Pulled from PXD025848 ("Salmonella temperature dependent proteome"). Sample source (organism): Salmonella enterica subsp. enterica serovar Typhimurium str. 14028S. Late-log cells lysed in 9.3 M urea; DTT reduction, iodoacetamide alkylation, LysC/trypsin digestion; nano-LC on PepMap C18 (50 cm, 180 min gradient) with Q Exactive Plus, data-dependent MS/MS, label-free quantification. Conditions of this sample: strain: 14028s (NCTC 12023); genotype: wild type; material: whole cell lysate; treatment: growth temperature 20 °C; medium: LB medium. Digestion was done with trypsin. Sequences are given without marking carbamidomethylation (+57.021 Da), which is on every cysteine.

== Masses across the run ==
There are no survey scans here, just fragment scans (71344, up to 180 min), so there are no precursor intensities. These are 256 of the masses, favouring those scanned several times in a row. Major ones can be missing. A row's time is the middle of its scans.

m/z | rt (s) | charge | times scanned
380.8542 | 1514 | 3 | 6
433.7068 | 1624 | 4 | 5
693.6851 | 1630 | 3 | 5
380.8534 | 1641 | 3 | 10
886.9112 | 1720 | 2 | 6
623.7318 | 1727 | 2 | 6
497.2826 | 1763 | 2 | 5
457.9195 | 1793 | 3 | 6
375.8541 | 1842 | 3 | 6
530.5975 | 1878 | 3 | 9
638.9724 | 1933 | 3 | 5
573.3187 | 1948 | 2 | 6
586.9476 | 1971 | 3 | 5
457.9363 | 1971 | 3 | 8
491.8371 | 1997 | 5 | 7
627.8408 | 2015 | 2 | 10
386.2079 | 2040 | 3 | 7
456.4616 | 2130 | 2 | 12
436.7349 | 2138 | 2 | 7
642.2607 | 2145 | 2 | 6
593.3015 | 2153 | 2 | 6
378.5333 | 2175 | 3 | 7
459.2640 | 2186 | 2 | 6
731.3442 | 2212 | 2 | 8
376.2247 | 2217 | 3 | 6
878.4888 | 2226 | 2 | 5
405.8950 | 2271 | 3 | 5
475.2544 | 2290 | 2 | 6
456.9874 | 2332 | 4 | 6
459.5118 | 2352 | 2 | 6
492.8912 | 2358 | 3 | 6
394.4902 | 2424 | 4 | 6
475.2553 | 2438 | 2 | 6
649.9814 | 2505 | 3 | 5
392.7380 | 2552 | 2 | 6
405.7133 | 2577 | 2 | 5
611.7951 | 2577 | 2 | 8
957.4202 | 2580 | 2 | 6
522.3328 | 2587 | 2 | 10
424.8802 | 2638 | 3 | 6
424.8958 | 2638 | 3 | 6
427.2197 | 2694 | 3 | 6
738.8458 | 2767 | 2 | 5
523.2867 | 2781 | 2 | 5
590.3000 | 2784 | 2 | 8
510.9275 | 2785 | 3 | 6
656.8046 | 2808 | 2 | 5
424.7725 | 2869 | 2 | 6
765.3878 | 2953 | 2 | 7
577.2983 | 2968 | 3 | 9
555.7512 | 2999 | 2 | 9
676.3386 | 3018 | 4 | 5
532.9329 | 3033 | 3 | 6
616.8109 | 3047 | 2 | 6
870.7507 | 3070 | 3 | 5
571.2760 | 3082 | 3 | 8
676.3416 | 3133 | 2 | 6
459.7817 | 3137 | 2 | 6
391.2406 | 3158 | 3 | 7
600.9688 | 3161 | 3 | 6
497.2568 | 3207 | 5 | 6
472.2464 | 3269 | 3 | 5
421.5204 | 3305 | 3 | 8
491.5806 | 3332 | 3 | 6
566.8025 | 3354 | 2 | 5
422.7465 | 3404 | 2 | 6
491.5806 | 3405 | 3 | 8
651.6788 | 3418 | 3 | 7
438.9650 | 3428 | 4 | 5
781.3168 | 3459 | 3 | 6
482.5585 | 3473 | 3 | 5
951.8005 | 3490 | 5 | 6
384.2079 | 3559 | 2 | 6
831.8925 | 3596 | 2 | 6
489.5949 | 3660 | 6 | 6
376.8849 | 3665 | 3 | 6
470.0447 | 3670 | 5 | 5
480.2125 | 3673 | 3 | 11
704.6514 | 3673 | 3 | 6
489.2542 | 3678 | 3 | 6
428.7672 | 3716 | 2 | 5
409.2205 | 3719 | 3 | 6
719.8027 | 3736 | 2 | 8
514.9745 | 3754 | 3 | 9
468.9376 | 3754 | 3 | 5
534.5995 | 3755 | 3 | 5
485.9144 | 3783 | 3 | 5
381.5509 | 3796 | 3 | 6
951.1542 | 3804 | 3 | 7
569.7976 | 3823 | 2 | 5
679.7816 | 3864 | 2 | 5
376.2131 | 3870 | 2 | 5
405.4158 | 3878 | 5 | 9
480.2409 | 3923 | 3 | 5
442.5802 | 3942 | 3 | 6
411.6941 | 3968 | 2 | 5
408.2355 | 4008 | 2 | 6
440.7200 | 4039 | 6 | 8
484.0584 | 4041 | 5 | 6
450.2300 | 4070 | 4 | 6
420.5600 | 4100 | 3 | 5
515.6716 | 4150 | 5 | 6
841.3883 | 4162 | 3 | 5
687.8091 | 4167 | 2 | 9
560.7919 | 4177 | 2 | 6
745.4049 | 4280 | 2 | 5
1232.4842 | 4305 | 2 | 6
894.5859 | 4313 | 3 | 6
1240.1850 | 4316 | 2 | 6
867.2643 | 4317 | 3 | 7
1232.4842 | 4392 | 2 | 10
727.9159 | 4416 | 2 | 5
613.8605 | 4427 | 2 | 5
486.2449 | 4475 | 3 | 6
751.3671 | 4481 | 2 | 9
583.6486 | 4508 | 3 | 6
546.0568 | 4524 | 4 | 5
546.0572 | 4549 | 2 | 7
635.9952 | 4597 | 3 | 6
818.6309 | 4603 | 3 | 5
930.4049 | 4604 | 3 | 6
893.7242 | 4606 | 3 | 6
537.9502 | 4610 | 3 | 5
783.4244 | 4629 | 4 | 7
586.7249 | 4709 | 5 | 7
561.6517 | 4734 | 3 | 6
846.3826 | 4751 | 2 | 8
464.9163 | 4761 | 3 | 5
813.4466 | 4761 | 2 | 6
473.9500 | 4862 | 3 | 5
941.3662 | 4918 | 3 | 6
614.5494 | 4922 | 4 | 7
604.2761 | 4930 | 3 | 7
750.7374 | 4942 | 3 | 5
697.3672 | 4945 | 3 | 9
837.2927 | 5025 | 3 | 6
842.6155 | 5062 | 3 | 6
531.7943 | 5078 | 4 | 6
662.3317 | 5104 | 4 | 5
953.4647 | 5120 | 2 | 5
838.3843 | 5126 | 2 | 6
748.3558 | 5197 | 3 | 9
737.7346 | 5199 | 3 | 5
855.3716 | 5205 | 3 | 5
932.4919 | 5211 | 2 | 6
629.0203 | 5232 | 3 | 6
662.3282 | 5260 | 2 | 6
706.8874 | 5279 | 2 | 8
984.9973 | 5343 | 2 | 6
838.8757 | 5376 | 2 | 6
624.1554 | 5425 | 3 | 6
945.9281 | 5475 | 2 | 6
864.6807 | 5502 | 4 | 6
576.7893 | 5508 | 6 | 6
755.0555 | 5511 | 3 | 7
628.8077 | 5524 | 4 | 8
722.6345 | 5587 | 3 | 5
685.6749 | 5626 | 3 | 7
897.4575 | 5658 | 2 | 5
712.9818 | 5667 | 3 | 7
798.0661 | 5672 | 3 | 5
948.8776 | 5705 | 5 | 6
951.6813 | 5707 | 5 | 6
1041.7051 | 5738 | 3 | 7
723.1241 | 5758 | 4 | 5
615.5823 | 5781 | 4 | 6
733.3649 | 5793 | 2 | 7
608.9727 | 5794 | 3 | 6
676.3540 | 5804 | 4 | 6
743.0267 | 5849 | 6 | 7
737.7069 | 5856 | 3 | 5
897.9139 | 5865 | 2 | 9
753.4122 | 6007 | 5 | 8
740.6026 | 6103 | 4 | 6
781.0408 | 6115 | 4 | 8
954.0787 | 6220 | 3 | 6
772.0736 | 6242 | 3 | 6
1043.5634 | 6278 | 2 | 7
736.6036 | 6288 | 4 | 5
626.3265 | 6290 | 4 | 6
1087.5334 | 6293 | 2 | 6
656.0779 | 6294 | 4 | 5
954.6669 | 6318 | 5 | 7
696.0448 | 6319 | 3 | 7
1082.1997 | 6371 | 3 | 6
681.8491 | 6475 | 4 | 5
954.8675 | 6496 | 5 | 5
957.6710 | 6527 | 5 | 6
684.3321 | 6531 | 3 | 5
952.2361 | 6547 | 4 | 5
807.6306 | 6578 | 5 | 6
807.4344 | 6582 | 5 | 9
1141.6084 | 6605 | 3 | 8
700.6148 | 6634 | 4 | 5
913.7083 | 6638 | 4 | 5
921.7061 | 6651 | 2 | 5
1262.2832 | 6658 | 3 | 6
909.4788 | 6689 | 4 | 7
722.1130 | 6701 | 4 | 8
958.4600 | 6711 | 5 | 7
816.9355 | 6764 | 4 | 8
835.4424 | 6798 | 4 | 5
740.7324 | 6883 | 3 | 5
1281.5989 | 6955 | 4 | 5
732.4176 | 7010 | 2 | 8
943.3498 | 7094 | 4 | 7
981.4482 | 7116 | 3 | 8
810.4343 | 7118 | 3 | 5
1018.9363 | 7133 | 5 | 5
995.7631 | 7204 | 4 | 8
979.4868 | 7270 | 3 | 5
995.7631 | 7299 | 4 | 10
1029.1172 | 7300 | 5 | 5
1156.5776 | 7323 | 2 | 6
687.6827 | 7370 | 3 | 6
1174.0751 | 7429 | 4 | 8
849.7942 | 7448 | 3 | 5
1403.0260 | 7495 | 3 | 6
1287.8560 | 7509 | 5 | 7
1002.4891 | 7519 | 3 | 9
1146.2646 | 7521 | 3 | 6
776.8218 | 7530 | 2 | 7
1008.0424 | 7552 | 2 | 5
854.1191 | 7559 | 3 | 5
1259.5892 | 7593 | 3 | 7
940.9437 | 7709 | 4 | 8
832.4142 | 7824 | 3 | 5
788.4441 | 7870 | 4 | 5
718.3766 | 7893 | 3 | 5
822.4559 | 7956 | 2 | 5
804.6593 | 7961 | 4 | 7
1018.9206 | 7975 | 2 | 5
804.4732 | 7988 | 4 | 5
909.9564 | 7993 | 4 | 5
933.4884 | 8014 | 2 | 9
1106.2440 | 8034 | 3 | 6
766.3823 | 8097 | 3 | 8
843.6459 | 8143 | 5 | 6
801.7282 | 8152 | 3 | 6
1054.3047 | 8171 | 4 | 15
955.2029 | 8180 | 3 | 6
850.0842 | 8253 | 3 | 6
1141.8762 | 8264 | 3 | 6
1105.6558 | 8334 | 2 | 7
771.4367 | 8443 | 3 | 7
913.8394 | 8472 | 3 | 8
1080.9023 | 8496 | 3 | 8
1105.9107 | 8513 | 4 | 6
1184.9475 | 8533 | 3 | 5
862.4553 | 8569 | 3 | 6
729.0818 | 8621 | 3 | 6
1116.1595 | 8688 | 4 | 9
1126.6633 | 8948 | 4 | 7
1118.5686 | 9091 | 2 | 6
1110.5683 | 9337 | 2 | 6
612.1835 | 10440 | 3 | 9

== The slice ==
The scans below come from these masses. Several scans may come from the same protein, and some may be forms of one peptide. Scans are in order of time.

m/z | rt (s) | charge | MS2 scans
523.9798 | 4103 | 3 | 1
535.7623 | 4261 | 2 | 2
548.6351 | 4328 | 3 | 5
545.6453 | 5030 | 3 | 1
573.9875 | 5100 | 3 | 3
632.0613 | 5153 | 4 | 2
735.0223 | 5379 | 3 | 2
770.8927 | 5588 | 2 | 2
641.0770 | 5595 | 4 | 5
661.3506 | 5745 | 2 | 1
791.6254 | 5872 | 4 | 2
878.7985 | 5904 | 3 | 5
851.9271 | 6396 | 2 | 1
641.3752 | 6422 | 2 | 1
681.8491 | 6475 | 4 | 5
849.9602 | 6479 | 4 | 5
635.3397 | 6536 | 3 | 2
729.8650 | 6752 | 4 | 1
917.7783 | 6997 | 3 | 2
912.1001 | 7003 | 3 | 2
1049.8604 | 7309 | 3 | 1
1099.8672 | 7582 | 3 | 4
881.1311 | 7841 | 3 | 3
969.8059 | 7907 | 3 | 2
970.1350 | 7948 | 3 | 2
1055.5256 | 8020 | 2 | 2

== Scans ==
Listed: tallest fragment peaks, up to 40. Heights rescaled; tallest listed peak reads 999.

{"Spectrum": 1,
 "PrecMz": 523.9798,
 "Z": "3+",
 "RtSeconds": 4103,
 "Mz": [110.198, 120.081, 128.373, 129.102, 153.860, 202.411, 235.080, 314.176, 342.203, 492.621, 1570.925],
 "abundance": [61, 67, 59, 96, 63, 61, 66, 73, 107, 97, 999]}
What each peak is: no assignments
Hits: no confident match

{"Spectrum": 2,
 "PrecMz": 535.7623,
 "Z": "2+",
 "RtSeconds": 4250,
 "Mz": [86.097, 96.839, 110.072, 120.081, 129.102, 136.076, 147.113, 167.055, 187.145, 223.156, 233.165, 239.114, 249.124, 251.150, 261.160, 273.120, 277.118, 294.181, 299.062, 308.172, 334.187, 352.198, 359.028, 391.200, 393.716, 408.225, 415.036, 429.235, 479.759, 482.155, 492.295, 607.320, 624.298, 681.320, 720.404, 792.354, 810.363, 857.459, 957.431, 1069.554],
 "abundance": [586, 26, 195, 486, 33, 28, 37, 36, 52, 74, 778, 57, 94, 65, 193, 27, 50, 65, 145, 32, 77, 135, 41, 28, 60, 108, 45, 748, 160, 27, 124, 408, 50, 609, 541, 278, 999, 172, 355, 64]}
What each peak is:
* 86.097 = immonium L/I
* 120.081 = immonium F
* 129.102 = y_1-H2O
* 147.113 = y_1
* 233.165 = a_2
* 249.124 = int(FE-CO)
* 261.160 = b_2
* 277.118 = int(FE)
* 294.181 = y_2
* 391.200 = y_3-NH3
* 408.225 = y_3
* 624.298 = y_5
* 681.320 = y_6
* 792.354 = y_7-H2O
* 810.363 = y_7
* 957.431 = y_8
Hits:
  LFEGSENFK, probability 0.99
Further peaks fit a co-eluting peptide: LTHIDFVRA [z=2] - b_3 352.198, y_4 492.295, y_5 607.320, y_6 720.404, y_7 857.459

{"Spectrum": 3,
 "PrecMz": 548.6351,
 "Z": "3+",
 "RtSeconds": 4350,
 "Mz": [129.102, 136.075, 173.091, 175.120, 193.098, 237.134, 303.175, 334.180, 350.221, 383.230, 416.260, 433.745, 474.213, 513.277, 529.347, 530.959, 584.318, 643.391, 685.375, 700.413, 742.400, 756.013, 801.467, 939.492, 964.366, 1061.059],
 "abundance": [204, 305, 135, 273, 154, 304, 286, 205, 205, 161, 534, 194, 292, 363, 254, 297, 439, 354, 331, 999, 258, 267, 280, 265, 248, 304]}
What each peak is:
* 136.075 = immonium Y
* 173.091 = int(AT)
* 175.120 = y_1
* 237.134 = b_2
* 303.175 = y_2
* 334.180 = b_6-H2O++
* 350.221 = b_3
* 416.260 = y_3
* 513.277 = b_4
* 529.347 = y_4
* 584.318 = b_5
* 643.391 = y_5
* 685.375 = b_6
* 700.413 = y_6
* 742.400 = b_7
* 801.467 = y_7
Hits:
  HVLYATGTTGNLIQR, probability 0.99

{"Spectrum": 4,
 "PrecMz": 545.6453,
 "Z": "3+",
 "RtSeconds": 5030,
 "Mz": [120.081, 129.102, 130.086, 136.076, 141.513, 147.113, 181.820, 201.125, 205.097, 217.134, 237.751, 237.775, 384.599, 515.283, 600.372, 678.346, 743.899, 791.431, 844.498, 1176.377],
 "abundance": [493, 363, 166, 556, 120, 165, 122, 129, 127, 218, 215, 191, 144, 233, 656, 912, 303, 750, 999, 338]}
What each peak is:
* 120.081 = immonium F
* 129.102 = y_1-H2O
* 130.086 = y_1-NH3
* 136.076 = immonium Y
* 147.113 = y_1
* 201.125 = int(SI)
* 515.283 = b_5
* 600.372 = y_5
* 678.346 = b_6
* 791.431 = b_7
* 844.498 = y_7
Hits:
  KGSIEYIPFPDKLK, probability 0.90

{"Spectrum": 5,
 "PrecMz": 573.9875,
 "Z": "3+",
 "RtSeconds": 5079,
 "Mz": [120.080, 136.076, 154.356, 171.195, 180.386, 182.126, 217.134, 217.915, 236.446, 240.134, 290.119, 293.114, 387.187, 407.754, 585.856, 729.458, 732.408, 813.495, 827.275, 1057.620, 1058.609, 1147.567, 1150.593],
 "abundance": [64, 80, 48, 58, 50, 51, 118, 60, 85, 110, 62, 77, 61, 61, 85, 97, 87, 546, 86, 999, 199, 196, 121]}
What each peak is:
* 120.080 = immonium F
* 136.076 = immonium Y
* 240.134 = b_3-H2O
* 293.114 = int(EY)
* 387.187 = b_4
* 585.856 = y_10++
* 813.495 = y_7
* 1057.620 = y_9
Hits:
  GSIEYIPFPDKLKGR, probability 0.90

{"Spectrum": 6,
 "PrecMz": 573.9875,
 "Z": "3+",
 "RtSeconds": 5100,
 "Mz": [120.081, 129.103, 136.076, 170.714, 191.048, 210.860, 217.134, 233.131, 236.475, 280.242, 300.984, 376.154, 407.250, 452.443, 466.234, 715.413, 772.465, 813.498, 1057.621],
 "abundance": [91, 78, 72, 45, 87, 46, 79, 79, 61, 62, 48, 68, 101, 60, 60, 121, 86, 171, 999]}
What each peak is:
* 120.081 = immonium F
* 136.076 = immonium Y
* 407.250 = y_7++
* 813.498 = y_7
* 1057.621 = y_9
Hits:
  GSIEYIPFPDKLKGR, probability 0.60

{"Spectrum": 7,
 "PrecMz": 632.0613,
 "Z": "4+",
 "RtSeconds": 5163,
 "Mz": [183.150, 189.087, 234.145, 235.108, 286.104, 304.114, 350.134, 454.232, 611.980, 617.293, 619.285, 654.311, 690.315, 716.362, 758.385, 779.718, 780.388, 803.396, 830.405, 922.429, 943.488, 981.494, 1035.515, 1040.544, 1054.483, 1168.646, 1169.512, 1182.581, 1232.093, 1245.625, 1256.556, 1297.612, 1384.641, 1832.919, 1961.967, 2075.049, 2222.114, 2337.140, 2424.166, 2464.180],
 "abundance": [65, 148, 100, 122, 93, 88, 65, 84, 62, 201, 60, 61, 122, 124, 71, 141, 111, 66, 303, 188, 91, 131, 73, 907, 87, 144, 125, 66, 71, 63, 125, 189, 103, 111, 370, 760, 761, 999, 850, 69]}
What each peak is:
* 189.087 = b_2
* 234.145 = y_2
* 286.104 = b_3-H2O
* 304.114 = b_3
* 350.134 = int(SDF)
* 454.232 = y_4
* 617.293 = y_5
* 716.362 = y_6
* 779.718 = y_19+++
* 830.405 = y_7
* 943.488 = y_8
* 1040.544 = y_9
* 1168.646 = y_10
* 1832.919 = y_15
* 1961.967 = y_16
* 2075.049 = y_17
* 2222.114 = y_18
* 2337.140 = y_19
* 2424.166 = y_20
Hits:
  TSDFIESREYEKPLNVYGYSK, probability 0.99

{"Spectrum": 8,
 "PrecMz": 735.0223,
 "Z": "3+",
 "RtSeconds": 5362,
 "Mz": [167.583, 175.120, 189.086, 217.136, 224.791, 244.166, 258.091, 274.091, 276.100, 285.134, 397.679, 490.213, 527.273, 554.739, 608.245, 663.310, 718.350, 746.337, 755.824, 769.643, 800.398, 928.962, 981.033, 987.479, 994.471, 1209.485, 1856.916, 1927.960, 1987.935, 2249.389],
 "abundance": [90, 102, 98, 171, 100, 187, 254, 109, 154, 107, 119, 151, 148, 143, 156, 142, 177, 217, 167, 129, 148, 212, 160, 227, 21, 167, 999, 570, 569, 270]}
What each peak is:
* 244.166 = y_2
* 258.091 = b_3-H2O
* 276.100 = b_3
* 285.134 = int(FH)
* 718.350 = y_13-NH3++
* 746.337 = y_7
* 800.398 = y_14++
* 928.962 = y_17++
* 987.479 = y_9
* 1856.916 = y_17
* 1927.960 = y_18
Hits:
  GSMASVAFHLNTQLNN[Deamidated]GESPK, probability 0.75
  GSMASVAFHLNTQLN[Deamidated]NGESPK, probability 0.15

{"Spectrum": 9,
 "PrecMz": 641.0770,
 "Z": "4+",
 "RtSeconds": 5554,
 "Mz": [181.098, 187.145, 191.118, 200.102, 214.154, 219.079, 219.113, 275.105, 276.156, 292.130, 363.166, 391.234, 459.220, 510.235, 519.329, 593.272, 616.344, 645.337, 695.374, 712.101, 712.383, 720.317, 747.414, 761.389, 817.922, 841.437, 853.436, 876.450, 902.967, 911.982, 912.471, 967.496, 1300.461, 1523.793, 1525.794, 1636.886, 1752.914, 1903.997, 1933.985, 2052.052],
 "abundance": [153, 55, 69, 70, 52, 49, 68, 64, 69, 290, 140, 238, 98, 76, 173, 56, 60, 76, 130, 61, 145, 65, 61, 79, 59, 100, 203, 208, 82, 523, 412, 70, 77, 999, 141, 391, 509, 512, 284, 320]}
What each peak is:
* 191.118 = int(AF-CO)
* 200.102 = int(QA)
* 219.113 = int(AF)
* 275.105 = b_2-NH3
* 292.130 = b_2
* 363.166 = b_3
* 391.234 = y_3
* 510.235 = b_4
* 519.329 = y_4
* 593.272 = b_5-H2O
* 616.344 = y_5-H2O
* 876.450 = y_15++
* 902.967 = y_16-H2O++
* 911.982 = y_16++
* 967.496 = y_17-NH3++
* 1523.793 = y_13
* 1636.886 = y_14
* 1933.985 = y_17-NH3
* 2052.052 = y_18
Hits:
  YQAFTQADLTNLRNAGYDKPFK, probability 0.90

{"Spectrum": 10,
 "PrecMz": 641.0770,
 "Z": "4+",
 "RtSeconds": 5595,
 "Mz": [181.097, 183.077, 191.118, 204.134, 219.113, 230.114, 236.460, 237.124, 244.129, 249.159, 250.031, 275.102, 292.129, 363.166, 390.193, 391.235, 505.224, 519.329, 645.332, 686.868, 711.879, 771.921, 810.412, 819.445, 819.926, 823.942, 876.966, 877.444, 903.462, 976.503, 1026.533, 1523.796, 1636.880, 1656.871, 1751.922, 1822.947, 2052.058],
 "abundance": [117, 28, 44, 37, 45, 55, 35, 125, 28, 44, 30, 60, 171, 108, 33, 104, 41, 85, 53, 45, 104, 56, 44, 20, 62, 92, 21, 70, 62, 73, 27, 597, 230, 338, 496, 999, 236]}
Same precursor as scan 9. Recurring here: scan 9's b_2, b_3, y_3, y_4, y_13, y_14 and y_18.
What each peak is:
* 191.118 = int(AF-CO)
* 219.113 = int(AF)
* 230.114 = int(TQ)
* 244.129 = int(DK)
* 275.102 = b_2-NH3
* 292.129 = b_2
* 363.166 = b_3
* 391.235 = y_3
* 519.329 = y_4
* 711.879 = y_12++
* 903.462 = y_16-NH3++
* 1026.533 = y_18++
* 1523.796 = y_13
* 1636.880 = y_14
* 1751.922 = y_15
* 1822.947 = y_16
* 2052.058 = y_18
Hits:
  YQAFTQADLTNLRNAGYDKPFK, probability 0.90

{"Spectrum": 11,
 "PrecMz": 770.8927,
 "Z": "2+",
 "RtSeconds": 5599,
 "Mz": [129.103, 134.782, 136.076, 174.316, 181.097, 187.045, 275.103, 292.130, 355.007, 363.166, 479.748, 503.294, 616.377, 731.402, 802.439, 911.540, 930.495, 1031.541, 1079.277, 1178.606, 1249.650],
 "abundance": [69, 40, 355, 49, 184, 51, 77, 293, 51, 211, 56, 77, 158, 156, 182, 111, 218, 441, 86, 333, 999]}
Relative to scan 9, the neutral mass is about 1020.51 Da lighter. The peaks in common include that scan's b_2 and b_3. Shifted by that mass: scan 9's y_13 to 503.294 (y_4 here), y_14 to 616.377 (y_5 here), y_18 to 1031.541 (y_9 here).
What each peak is:
* 136.076 = immonium Y
* 275.103 = b_2-NH3
* 292.130 = b_2
* 363.166 = b_3
* 503.294 = y_4
* 616.377 = y_5
* 731.402 = y_6
* 802.439 = y_7
* 930.495 = y_8
* 1031.541 = y_9
* 1178.606 = y_10
* 1249.650 = y_11
Hits:
  YQAFTQADLTNLR, probability 0.99

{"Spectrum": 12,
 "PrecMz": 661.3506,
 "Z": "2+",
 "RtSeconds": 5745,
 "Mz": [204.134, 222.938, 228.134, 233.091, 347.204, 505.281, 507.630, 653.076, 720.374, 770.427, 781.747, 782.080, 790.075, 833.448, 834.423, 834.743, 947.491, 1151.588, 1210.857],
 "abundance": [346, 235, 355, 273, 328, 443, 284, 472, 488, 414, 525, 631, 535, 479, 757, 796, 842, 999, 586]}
What each peak is:
* 228.134 = b_3
* 505.281 = y_4
* 720.374 = y_6
* 833.448 = y_7
* 947.491 = y_8
* 1151.588 = y_10
Hits:
  VAGFNLNTATWK, probability 0.99

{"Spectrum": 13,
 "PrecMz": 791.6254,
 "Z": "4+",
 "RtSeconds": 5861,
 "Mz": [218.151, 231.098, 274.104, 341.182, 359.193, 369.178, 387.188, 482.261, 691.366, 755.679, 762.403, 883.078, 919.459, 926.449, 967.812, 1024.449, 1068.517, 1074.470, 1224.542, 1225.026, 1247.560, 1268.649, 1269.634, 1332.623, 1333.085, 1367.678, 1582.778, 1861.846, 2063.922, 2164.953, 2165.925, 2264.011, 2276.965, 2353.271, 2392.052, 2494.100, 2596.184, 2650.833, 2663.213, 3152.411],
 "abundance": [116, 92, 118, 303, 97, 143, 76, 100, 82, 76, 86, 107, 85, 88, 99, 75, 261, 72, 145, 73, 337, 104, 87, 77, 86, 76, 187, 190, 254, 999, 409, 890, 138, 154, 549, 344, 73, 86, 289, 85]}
What each peak is:
* 218.151 = y_2
* 231.098 = int(TE)
* 274.104 = b_3
* 359.193 = a_4
* 369.178 = b_4-H2O
* 387.188 = b_4
* 482.261 = b_5-H2O
* 691.366 = y_6
* 762.403 = y_7
* 926.449 = y_24+++
* 1074.470 = y_18-NH3++
* 1247.560 = y_21++
* 1332.623 = y_23++
* 1861.846 = y_15
* 2063.922 = y_17
* 2164.953 = y_18
* 2264.011 = y_19
* 2494.100 = y_21
Hits:
  ESGLLGLTEVTSDCRYVEDNYATKEDAK, probability 0.90

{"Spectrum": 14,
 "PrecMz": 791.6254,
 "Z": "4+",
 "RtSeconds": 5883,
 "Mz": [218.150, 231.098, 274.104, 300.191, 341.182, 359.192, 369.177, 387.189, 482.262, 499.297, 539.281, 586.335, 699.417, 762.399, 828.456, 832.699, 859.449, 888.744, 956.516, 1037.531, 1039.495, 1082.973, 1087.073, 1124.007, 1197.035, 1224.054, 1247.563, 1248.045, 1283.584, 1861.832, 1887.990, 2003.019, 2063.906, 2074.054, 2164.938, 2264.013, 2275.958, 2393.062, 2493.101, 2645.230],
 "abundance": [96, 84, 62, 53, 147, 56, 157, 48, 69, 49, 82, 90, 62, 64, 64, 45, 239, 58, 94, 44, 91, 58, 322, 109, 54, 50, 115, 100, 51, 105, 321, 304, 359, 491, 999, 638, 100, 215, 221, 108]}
The same precursor as scan 13 and at about the same time. The peaks in common include scan 13's b_4, y_2, y_7, y_15, y_17, y_18, y_19 and y_21++.
What each peak is:
* 218.150 = y_2
* 231.098 = int(TE)
* 274.104 = b_3
* 359.192 = a_4
* 369.177 = b_4-H2O
* 387.189 = b_4
* 482.262 = b_5-H2O
* 539.281 = b_6-H2O
* 762.399 = y_7
* 888.744 = y_23+++
* 1039.495 = y_9
* 1082.973 = y_18++
* 1124.007 = y_19-NH3++
* 1197.035 = y_20++
* 1247.563 = y_21++
* 1283.584 = y_11
* 1861.832 = y_15
* 2063.906 = y_17
* 2164.938 = y_18
* 2264.013 = y_19
* 2393.062 = y_20
Hits:
  ESGLLGLTEVTSDCRYVEDNYATKEDAK, probability 0.90
Further peaks fit a co-eluting peptide: TVVADGIGQGYKEVQEISPNLR [z=3] - b_3 300.191, y_4 499.297, y_5 586.335, y_6 699.417, y_7 828.456, y_8 956.516, y_17 1887.990, y_18 2003.019, y_19 2074.054

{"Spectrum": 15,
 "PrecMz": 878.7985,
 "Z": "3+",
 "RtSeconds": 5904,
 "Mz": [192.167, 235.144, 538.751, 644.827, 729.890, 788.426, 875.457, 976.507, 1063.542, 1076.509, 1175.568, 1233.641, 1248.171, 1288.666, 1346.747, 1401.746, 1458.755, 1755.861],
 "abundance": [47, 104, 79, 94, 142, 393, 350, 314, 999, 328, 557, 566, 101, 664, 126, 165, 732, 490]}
What each peak is:
* 235.144 = a_2
* 538.751 = b_10++
* 644.827 = b_12++
* 729.890 = b_14++
* 788.426 = y_8
* 875.457 = y_9
* 976.507 = y_10
* 1063.542 = y_11
* 1076.509 = b_10
* 1175.568 = b_11
* 1233.641 = y_13
* 1288.666 = b_12
* 1346.747 = y_14
* 1401.746 = b_13
* 1458.755 = b_14
Hits:
  YVEAVGREGDVLLGISTSGNSGNVIK, probability 0.90

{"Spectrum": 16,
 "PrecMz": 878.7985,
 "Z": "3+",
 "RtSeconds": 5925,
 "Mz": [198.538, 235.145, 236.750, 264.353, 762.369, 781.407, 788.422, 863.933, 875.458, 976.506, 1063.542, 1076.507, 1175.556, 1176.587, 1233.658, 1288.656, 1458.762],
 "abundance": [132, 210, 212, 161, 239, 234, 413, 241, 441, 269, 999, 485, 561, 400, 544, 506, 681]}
Same precursor as scan 15 and at about the same time. Recurring here: scan 15's b_11, b_12, b_14, y_8, y_9, y_10, y_11 and y_13.
What each peak is:
* 235.145 = a_2
* 788.422 = y_8
* 875.458 = y_9
* 976.506 = y_10
* 1063.542 = y_11
* 1076.507 = b_10
* 1175.556 = b_11
* 1233.658 = y_13
* 1288.656 = b_12
* 1458.762 = b_14
Hits:
  YVEAVGREGDVLLGISTSGNSGNVIK, probability 0.90

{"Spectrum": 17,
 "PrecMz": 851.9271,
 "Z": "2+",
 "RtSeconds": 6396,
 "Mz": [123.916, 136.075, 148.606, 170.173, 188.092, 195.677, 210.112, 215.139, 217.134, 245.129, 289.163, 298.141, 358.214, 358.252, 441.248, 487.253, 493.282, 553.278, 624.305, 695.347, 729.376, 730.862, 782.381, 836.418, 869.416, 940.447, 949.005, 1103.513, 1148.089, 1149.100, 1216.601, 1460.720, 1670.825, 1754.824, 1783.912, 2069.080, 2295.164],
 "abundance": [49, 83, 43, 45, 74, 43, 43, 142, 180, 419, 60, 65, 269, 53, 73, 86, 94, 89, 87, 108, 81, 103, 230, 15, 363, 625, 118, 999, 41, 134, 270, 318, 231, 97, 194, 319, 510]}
What each peak is:
* 136.075 = immonium Y
* 215.139 = a_2
* 217.134 = int(PF-CO)
* 245.129 = int(PF)
* 289.163 = y_3
* 358.214 = int(IPF)
* 487.253 = b_4
* 553.278 = y_5
* 624.305 = y_6
* 695.347 = y_7
* 730.862 = y_14++
* 782.381 = y_8
* 869.416 = y_9
* 940.447 = y_10
* 1103.513 = y_11
* 1216.601 = y_12
* 1460.720 = y_14
Hits:
  EIPFLYASSAATYGGR, probability 0.99

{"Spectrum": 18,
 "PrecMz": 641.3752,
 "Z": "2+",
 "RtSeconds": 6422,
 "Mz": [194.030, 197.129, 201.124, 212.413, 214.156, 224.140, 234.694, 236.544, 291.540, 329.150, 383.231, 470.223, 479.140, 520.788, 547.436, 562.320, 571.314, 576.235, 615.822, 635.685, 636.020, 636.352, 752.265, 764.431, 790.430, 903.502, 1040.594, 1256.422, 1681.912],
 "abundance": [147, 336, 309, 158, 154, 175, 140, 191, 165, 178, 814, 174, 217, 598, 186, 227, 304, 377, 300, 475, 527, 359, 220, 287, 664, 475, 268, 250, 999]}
What each peak is: no assignments
Hits: not identified

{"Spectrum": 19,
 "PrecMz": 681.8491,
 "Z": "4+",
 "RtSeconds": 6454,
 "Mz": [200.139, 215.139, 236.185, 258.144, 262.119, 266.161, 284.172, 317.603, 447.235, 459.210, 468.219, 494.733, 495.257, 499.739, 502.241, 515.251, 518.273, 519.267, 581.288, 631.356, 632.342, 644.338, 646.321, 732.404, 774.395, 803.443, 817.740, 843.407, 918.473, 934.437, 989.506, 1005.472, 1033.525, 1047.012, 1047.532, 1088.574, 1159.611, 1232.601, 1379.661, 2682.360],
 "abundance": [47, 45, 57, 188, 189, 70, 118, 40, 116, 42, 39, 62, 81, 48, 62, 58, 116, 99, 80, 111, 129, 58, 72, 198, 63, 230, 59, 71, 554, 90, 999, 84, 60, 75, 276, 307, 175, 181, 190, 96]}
What each peak is:
* 215.139 = int(TL)
* 258.144 = b_3
* 262.119 = int(FN)
* 266.161 = y_2-H2O
* 284.172 = y_2
* 447.235 = y_3
* 495.257 = y_9++
* 518.273 = y_4
* 631.356 = y_5
* 632.342 = b_6
* 644.338 = y_12++
* 732.404 = y_6
* 803.443 = y_7
* 918.473 = y_8
* 989.506 = y_9
* 1088.574 = y_10
* 1159.611 = y_11
Hits:
  SGIFNLGTGRAESFQAVADATLAYHK, probability 0.99

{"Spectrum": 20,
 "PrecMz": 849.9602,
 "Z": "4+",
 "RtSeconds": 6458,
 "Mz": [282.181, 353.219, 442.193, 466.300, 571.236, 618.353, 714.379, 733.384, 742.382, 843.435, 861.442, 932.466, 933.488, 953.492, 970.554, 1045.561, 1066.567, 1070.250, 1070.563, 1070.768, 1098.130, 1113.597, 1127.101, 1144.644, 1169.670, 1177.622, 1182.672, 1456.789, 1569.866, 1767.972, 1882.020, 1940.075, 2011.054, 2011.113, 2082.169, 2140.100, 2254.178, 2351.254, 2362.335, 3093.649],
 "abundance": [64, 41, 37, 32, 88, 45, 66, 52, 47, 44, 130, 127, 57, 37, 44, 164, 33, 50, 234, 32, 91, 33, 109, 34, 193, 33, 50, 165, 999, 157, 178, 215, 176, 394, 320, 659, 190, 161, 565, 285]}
What each peak is:
* 442.193 = int(PTNE)
* 571.236 = int(PTNEE)
* 618.353 = y_6
* 733.384 = y_7
* 843.435 = y_8-H2O
* 861.442 = y_8
* 932.466 = y_9
* 1045.561 = y_10
* 1070.563 = b_20++
* 1127.101 = b_21++
* 1144.644 = y_11
* 1456.789 = b_14
* 1569.866 = b_15
* 1767.972 = b_17
* 1882.020 = b_18
* 2011.054 = b_19
* 2140.100 = b_20
* 3093.649 = b_29
Hits:
  SGFINKEGTRPAVVIPTNEELVIAQDASRLTA, probability 0.90

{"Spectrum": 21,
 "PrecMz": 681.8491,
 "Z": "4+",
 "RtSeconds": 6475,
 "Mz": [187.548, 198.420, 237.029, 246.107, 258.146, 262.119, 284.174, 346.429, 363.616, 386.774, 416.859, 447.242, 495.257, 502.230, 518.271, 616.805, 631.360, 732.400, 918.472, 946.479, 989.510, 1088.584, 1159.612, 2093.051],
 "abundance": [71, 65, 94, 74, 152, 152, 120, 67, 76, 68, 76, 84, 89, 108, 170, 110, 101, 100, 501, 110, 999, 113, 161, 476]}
The same precursor as scan 19 and at about the same time. The peaks in common include scan 19's y_4, y_5, y_6, y_8, y_9, y_9++, y_10 and y_11.
What each peak is:
* 258.146 = b_3
* 262.119 = int(FN)
* 284.174 = y_2
* 447.242 = y_3
* 495.257 = y_9++
* 502.230 = b_5-NH3
* 518.271 = y_4
* 631.360 = y_5
* 732.400 = y_6
* 918.472 = y_8
* 989.510 = y_9
* 1088.584 = y_10
* 1159.612 = y_11
* 2093.051 = y_20
Hits:
  SGIFNLGTGRAESFQAVADATLAYHK, probability 0.90

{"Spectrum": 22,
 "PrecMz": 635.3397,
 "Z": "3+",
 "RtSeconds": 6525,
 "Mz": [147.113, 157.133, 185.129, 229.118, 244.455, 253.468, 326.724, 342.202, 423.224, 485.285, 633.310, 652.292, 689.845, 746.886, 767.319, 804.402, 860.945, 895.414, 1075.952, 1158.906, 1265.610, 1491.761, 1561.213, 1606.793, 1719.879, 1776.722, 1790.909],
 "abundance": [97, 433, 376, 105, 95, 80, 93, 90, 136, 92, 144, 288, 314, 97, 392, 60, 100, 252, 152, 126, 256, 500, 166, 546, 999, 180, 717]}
What each peak is: no assignments
Hits: no peptide assigned

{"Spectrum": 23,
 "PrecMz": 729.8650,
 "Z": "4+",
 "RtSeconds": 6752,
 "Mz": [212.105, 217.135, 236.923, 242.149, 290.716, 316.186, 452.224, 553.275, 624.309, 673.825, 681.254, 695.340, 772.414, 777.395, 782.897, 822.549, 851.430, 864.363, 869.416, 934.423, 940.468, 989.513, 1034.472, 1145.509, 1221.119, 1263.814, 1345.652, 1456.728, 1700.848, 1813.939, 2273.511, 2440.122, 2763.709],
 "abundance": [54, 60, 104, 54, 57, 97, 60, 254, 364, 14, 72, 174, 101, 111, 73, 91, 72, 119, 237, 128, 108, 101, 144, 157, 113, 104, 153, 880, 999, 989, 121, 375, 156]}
Against scan 17, the neutral mass is about 1213.59 Da heavier. Shared peaks include that scan's y_5, y_6, y_7 and y_9. Shifted by that mass: scan 17's b_4 to 1700.848 (b_13 here).
What each peak is:
* 452.224 = y_4
* 553.275 = y_5
* 624.309 = y_6
* 673.825 = y_13-NH3++
* 695.340 = y_7
* 777.395 = b_12++
* 869.416 = y_9
* 1345.652 = y_13-H2O
* 1456.728 = b_11
* 1700.848 = b_13
* 1813.939 = b_14
Hits:
  ELLHYCLEREIPFLYASSAATYGGR, probability 0.90

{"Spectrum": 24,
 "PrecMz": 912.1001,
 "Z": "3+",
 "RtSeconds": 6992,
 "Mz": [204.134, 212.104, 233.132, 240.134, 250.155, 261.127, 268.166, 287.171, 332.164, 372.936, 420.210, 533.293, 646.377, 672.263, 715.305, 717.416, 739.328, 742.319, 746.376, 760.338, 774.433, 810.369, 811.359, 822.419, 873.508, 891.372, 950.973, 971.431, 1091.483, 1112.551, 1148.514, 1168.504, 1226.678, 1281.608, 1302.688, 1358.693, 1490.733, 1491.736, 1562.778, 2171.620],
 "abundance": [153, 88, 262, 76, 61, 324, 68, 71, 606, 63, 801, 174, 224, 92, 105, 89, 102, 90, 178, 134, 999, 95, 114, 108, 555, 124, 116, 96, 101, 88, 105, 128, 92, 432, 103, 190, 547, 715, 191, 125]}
What each peak is:
* 204.134 = y_2
* 212.104 = b_3-H2O
* 420.210 = y_4
* 533.293 = y_5
* 646.377 = y_6
* 672.263 = b_7-NH3
* 717.416 = y_7
* 742.319 = b_8-H2O
* 760.338 = b_8
* 774.433 = y_8
* 822.419 = y_17++
* 873.508 = y_9
* 891.372 = b_9
* 1091.483 = b_11
* 1148.514 = b_12
* 1281.608 = y_26++
* 1358.693 = y_14
Hits:
  ATGMDVNAMLSGPMGGDQQVGALISEGK, probability 0.90
Further peaks fit a co-eluting peptide: M[Oxidation]IAPILDEIADEYQGK [z=2] - b_2 261.127, b_3 332.164, y_6 739.328, y_7 810.369, y_13 1490.733

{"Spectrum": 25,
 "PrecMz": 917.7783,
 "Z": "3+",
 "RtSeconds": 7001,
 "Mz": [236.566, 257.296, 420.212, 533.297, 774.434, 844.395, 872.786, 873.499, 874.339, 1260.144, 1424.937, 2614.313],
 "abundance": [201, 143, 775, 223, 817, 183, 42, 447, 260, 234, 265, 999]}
What each peak is:
* 420.212 = y_4
* 533.297 = y_5
* 774.434 = y_8
* 873.499 = y_9
* 874.339 = b_9-NH3
Hits:
  ATGMDVNAMLSGPM[Oxidation]GGDQQVGALISEGK isolated at M+1, probability 0.40
  ATGMDVNAM[Oxidation]LSGPMGGDQQVGALISEGK isolated at M+1, probability 0.10
  ATGM[Oxidation]DVNAMLSGPMGGDQQVGALISEGK isolated at M+1, probability 0.10

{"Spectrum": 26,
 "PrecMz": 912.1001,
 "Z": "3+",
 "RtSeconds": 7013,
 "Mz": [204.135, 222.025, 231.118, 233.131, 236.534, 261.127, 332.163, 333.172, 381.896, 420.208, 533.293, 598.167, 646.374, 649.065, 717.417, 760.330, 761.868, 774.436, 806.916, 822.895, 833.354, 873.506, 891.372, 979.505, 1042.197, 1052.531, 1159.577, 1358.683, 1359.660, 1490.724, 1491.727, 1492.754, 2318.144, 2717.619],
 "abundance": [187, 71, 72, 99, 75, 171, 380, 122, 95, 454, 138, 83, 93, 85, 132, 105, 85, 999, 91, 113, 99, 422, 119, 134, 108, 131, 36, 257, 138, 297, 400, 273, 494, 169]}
Same precursor as scan 24 and at about the same time. Shared peaks include that scan's y_2, y_4, y_5, y_6, y_7, y_8, y_9 and y_14.
What each peak is:
* 204.135 = y_2
* 332.163 = int(MLS)
* 333.172 = y_3
* 420.208 = y_4
* 533.293 = y_5
* 646.374 = y_6
* 717.417 = y_7
* 760.330 = b_8
* 774.436 = y_8
* 873.506 = y_9
* 891.372 = b_9
* 1358.683 = y_14
Hits:
  ATGMDVNAMLSGPMGGDQQVGALISEGK, probability 0.90

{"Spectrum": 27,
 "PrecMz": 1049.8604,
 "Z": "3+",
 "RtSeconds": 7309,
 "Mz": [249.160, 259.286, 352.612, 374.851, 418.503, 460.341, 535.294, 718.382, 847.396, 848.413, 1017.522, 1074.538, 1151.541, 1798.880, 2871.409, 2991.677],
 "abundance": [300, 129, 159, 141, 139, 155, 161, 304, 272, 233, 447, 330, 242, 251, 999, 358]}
What each peak is:
* 249.160 = a_2
* 847.396 = y_8
* 1017.522 = y_10
* 1074.538 = y_11
* 2871.409 = y_28
Hits:
  YIGSYTALMDGRLDAVVFTGGIGENAAMVR, probability 0.60

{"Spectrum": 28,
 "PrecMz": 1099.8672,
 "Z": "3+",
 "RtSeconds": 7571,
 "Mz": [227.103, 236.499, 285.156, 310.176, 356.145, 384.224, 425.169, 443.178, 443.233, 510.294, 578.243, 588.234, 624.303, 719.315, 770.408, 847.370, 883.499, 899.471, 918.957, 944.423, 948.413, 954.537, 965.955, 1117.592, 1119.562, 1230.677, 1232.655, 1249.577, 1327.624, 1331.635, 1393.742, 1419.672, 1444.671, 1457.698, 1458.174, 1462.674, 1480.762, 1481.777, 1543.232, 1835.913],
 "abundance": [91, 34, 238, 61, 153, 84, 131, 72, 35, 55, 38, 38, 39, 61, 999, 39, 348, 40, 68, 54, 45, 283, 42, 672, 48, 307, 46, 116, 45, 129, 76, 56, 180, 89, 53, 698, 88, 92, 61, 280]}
What each peak is:
* 227.103 = int(PE)
* 285.156 = b_3
* 310.176 = y_2
* 356.145 = int(PEE)
* 384.224 = b_4
* 443.178 = int(PEES)
* 510.294 = y_4
* 624.303 = int(PYSLY)
* 770.408 = y_6
* 883.499 = y_7
* 944.423 = b_17-NH3++
* 954.537 = y_8
* 1117.592 = y_9
* 1230.677 = y_10
* 1331.635 = b_12
* 1393.742 = y_11
* 1444.671 = b_13-H2O
* 1457.698 = y_24++
* 1462.674 = b_13
* 1480.762 = y_12
* 1481.777 = y_12 iso1
* 1835.913 = y_15
Hits:
  NVAVFDTAFHQTMPEESYLYALPYSLYK, probability 0.90

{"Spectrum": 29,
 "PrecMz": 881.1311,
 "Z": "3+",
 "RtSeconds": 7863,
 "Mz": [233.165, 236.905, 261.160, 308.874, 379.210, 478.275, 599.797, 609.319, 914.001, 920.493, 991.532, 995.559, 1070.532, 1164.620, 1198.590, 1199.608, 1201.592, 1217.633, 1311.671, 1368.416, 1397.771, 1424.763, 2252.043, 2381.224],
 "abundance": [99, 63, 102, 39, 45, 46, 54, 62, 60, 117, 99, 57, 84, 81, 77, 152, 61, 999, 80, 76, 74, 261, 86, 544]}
What each peak is:
* 233.165 = a_2
* 261.160 = b_2
* 379.210 = y_3
* 478.275 = y_4
* 599.797 = b_9++
* 609.319 = y_11++
* 920.493 = y_8
* 991.532 = y_9
* 995.559 = y_17++
* 1070.532 = b_8
* 1198.590 = b_9
* 1199.608 = y_11-H2O
* 1217.633 = y_11
* 1311.671 = b_10
* 1424.763 = b_11
* 2381.224 = y_20
Hits:
  FLFDEYVRQILPEANSQIVGFR, probability 0.99

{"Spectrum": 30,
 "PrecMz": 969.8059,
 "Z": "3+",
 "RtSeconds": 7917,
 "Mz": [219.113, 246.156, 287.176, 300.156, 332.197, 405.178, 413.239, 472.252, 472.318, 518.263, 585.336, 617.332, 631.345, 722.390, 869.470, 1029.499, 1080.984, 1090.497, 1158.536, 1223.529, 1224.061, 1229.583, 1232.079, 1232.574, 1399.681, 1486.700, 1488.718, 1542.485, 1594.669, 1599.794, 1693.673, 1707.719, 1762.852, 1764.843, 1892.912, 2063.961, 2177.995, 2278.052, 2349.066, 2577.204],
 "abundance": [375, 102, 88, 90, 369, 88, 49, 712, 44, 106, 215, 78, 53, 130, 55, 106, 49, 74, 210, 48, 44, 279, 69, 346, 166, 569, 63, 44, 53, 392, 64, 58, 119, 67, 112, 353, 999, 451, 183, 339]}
What each peak is:
* 219.113 = b_2
* 246.156 = y_2
* 300.156 = int(IDA)
* 332.197 = b_3
* 413.239 = int(AIID)
* 472.252 = y_4
* 585.336 = y_5
* 631.345 = b_6
* 722.390 = y_6
* 869.470 = y_7
* 1029.499 = y_8
* 1080.984 = y_19-NH3++
* 1158.536 = y_9
* 1229.583 = y_10
* 1232.079 = y_22++
* 1399.681 = y_12
* 1486.700 = y_13
* 1599.794 = y_14
* 1762.852 = y_15
* 2063.961 = y_18
* 2177.995 = y_19
Hits:
  FAIIDAVNGDEYLSGLAECFHLPEAR, probability 0.99

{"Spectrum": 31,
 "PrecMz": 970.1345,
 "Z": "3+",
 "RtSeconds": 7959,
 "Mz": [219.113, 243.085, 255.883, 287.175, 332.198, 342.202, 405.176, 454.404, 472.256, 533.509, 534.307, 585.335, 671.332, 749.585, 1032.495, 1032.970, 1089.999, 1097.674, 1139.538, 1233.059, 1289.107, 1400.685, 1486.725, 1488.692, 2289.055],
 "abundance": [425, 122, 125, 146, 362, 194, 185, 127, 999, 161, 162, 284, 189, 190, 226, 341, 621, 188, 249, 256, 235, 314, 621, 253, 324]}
Against scan 30, the neutral mass is about 0.99 Da heavier. Recurring here: that scan's b_2, b_3, y_4, y_5 and y_13.
What each peak is:
* 219.113 = b_2
* 332.198 = b_3
* 342.202 = int(IID)
* 472.256 = y_4
* 585.335 = y_5
* 1032.495 = y_18++
* 1089.999 = y_19++
* 1139.538 = y_20++
* 1289.107 = y_23++
* 1486.725 = y_13
Hits:
  FAIIDAVN[Deamidated]GDEYLSGLAECFHLPEAR, probability 0.80

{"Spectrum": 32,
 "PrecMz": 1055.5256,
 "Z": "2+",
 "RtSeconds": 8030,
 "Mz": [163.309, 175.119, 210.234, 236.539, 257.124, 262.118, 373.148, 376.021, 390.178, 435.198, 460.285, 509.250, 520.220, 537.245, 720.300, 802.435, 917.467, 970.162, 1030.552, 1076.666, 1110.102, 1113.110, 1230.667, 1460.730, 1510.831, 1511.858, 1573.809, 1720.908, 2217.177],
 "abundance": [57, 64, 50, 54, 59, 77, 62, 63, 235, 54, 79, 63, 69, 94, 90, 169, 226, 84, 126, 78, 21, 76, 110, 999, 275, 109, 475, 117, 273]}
What each peak is: no assignments
Hits: unknown

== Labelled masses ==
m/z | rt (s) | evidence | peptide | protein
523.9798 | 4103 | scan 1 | unlabelled | -
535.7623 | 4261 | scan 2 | LFEGSENFK | hldD
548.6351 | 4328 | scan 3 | HVLYATGTTGNLIQR | mgsA
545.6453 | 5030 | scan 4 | KGSIEYIPFPDKLK | hldD
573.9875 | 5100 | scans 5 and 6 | GSIEYIPFPDKLKGR | hldD
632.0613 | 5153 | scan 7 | TSDFIESREYEKPLNVYGYSK | hldD
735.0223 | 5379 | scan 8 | GSMASVAFHLNTQLNN[Deamidated]GESPK (site uncertain) | hldD
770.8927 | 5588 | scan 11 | YQAFTQADLTNLR | hldD
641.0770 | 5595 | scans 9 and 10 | YQAFTQADLTNLRNAGYDKPFK | hldD
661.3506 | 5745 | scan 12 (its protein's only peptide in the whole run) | VAGFNLNTATWK | holC (rests on one peptide)
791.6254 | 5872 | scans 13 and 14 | ESGLLGLTEVTSDCRYVEDNYATKEDAK | ackA
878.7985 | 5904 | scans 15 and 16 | YVEAVGREGDVLLGISTSGNSGNVIK | gmhA
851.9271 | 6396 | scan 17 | EIPFLYASSAATYGGR | hldD
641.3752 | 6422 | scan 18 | unlabelled | -
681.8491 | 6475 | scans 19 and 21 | SGIFNLGTGRAESFQAVADATLAYHK | hldD
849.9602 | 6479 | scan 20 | SGFINKEGTRPAVVIPTNEELVIAQDASRLTA | ackA
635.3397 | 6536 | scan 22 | unlabelled | -
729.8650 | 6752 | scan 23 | ELLHYCLEREIPFLYASSAATYGGR | hldD
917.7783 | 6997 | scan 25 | ATGMDVNAMLSGPM[Oxidation]GGDQQVGALISEGK isolated at M+1 (only a guess) | mgsA, if the peptide is right
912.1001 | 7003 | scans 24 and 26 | ATGMDVNAMLSGPMGGDQQVGALISEGK | mgsA
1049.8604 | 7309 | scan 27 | YIGSYTALMDGRLDAVVFTGGIGENAAMVR (uncertain) | ackA, if the peptide is right
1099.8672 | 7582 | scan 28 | NVAVFDTAFHQTMPEESYLYALPYSLYK | ackA
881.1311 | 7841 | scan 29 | FLFDEYVRQILPEANSQIVGFR | hldD
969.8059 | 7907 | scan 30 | FAIIDAVNGDEYLSGLAECFHLPEAR | ackA
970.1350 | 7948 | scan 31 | FAIIDAVN[Deamidated]GDEYLSGLAECFHLPEAR (uncertain) | ackA, if the peptide is right
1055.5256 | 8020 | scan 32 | unlabelled | -

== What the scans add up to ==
- Scans 2, 4, 5, 7, 8, 9, 10, 11, 17, 19, 21, 23 and 29: 11 peptides of ADP-L-glycero-D-manno-heptose-6-epimerase (hldD, P67912). These scans cover residues 99-166, 179-208 and 230-293 of its 310 residues. Scan 6 may belong here too.
- Scans 3, 24 and 26: 2 peptides of Methylglyoxal synthase (mgsA, P65350). These scans cover residues 40-82 of its 152 residues. Scan 25 may belong here too.
- Scans 13, 14, 20, 28 and 30: 4 peptides of Acetate kinase AckA (ackA, P63411). These scans cover residues 18-43, 145-172, 273-300 and 369-400 of its 400 residues. Scans 27 and 31 may belong here too.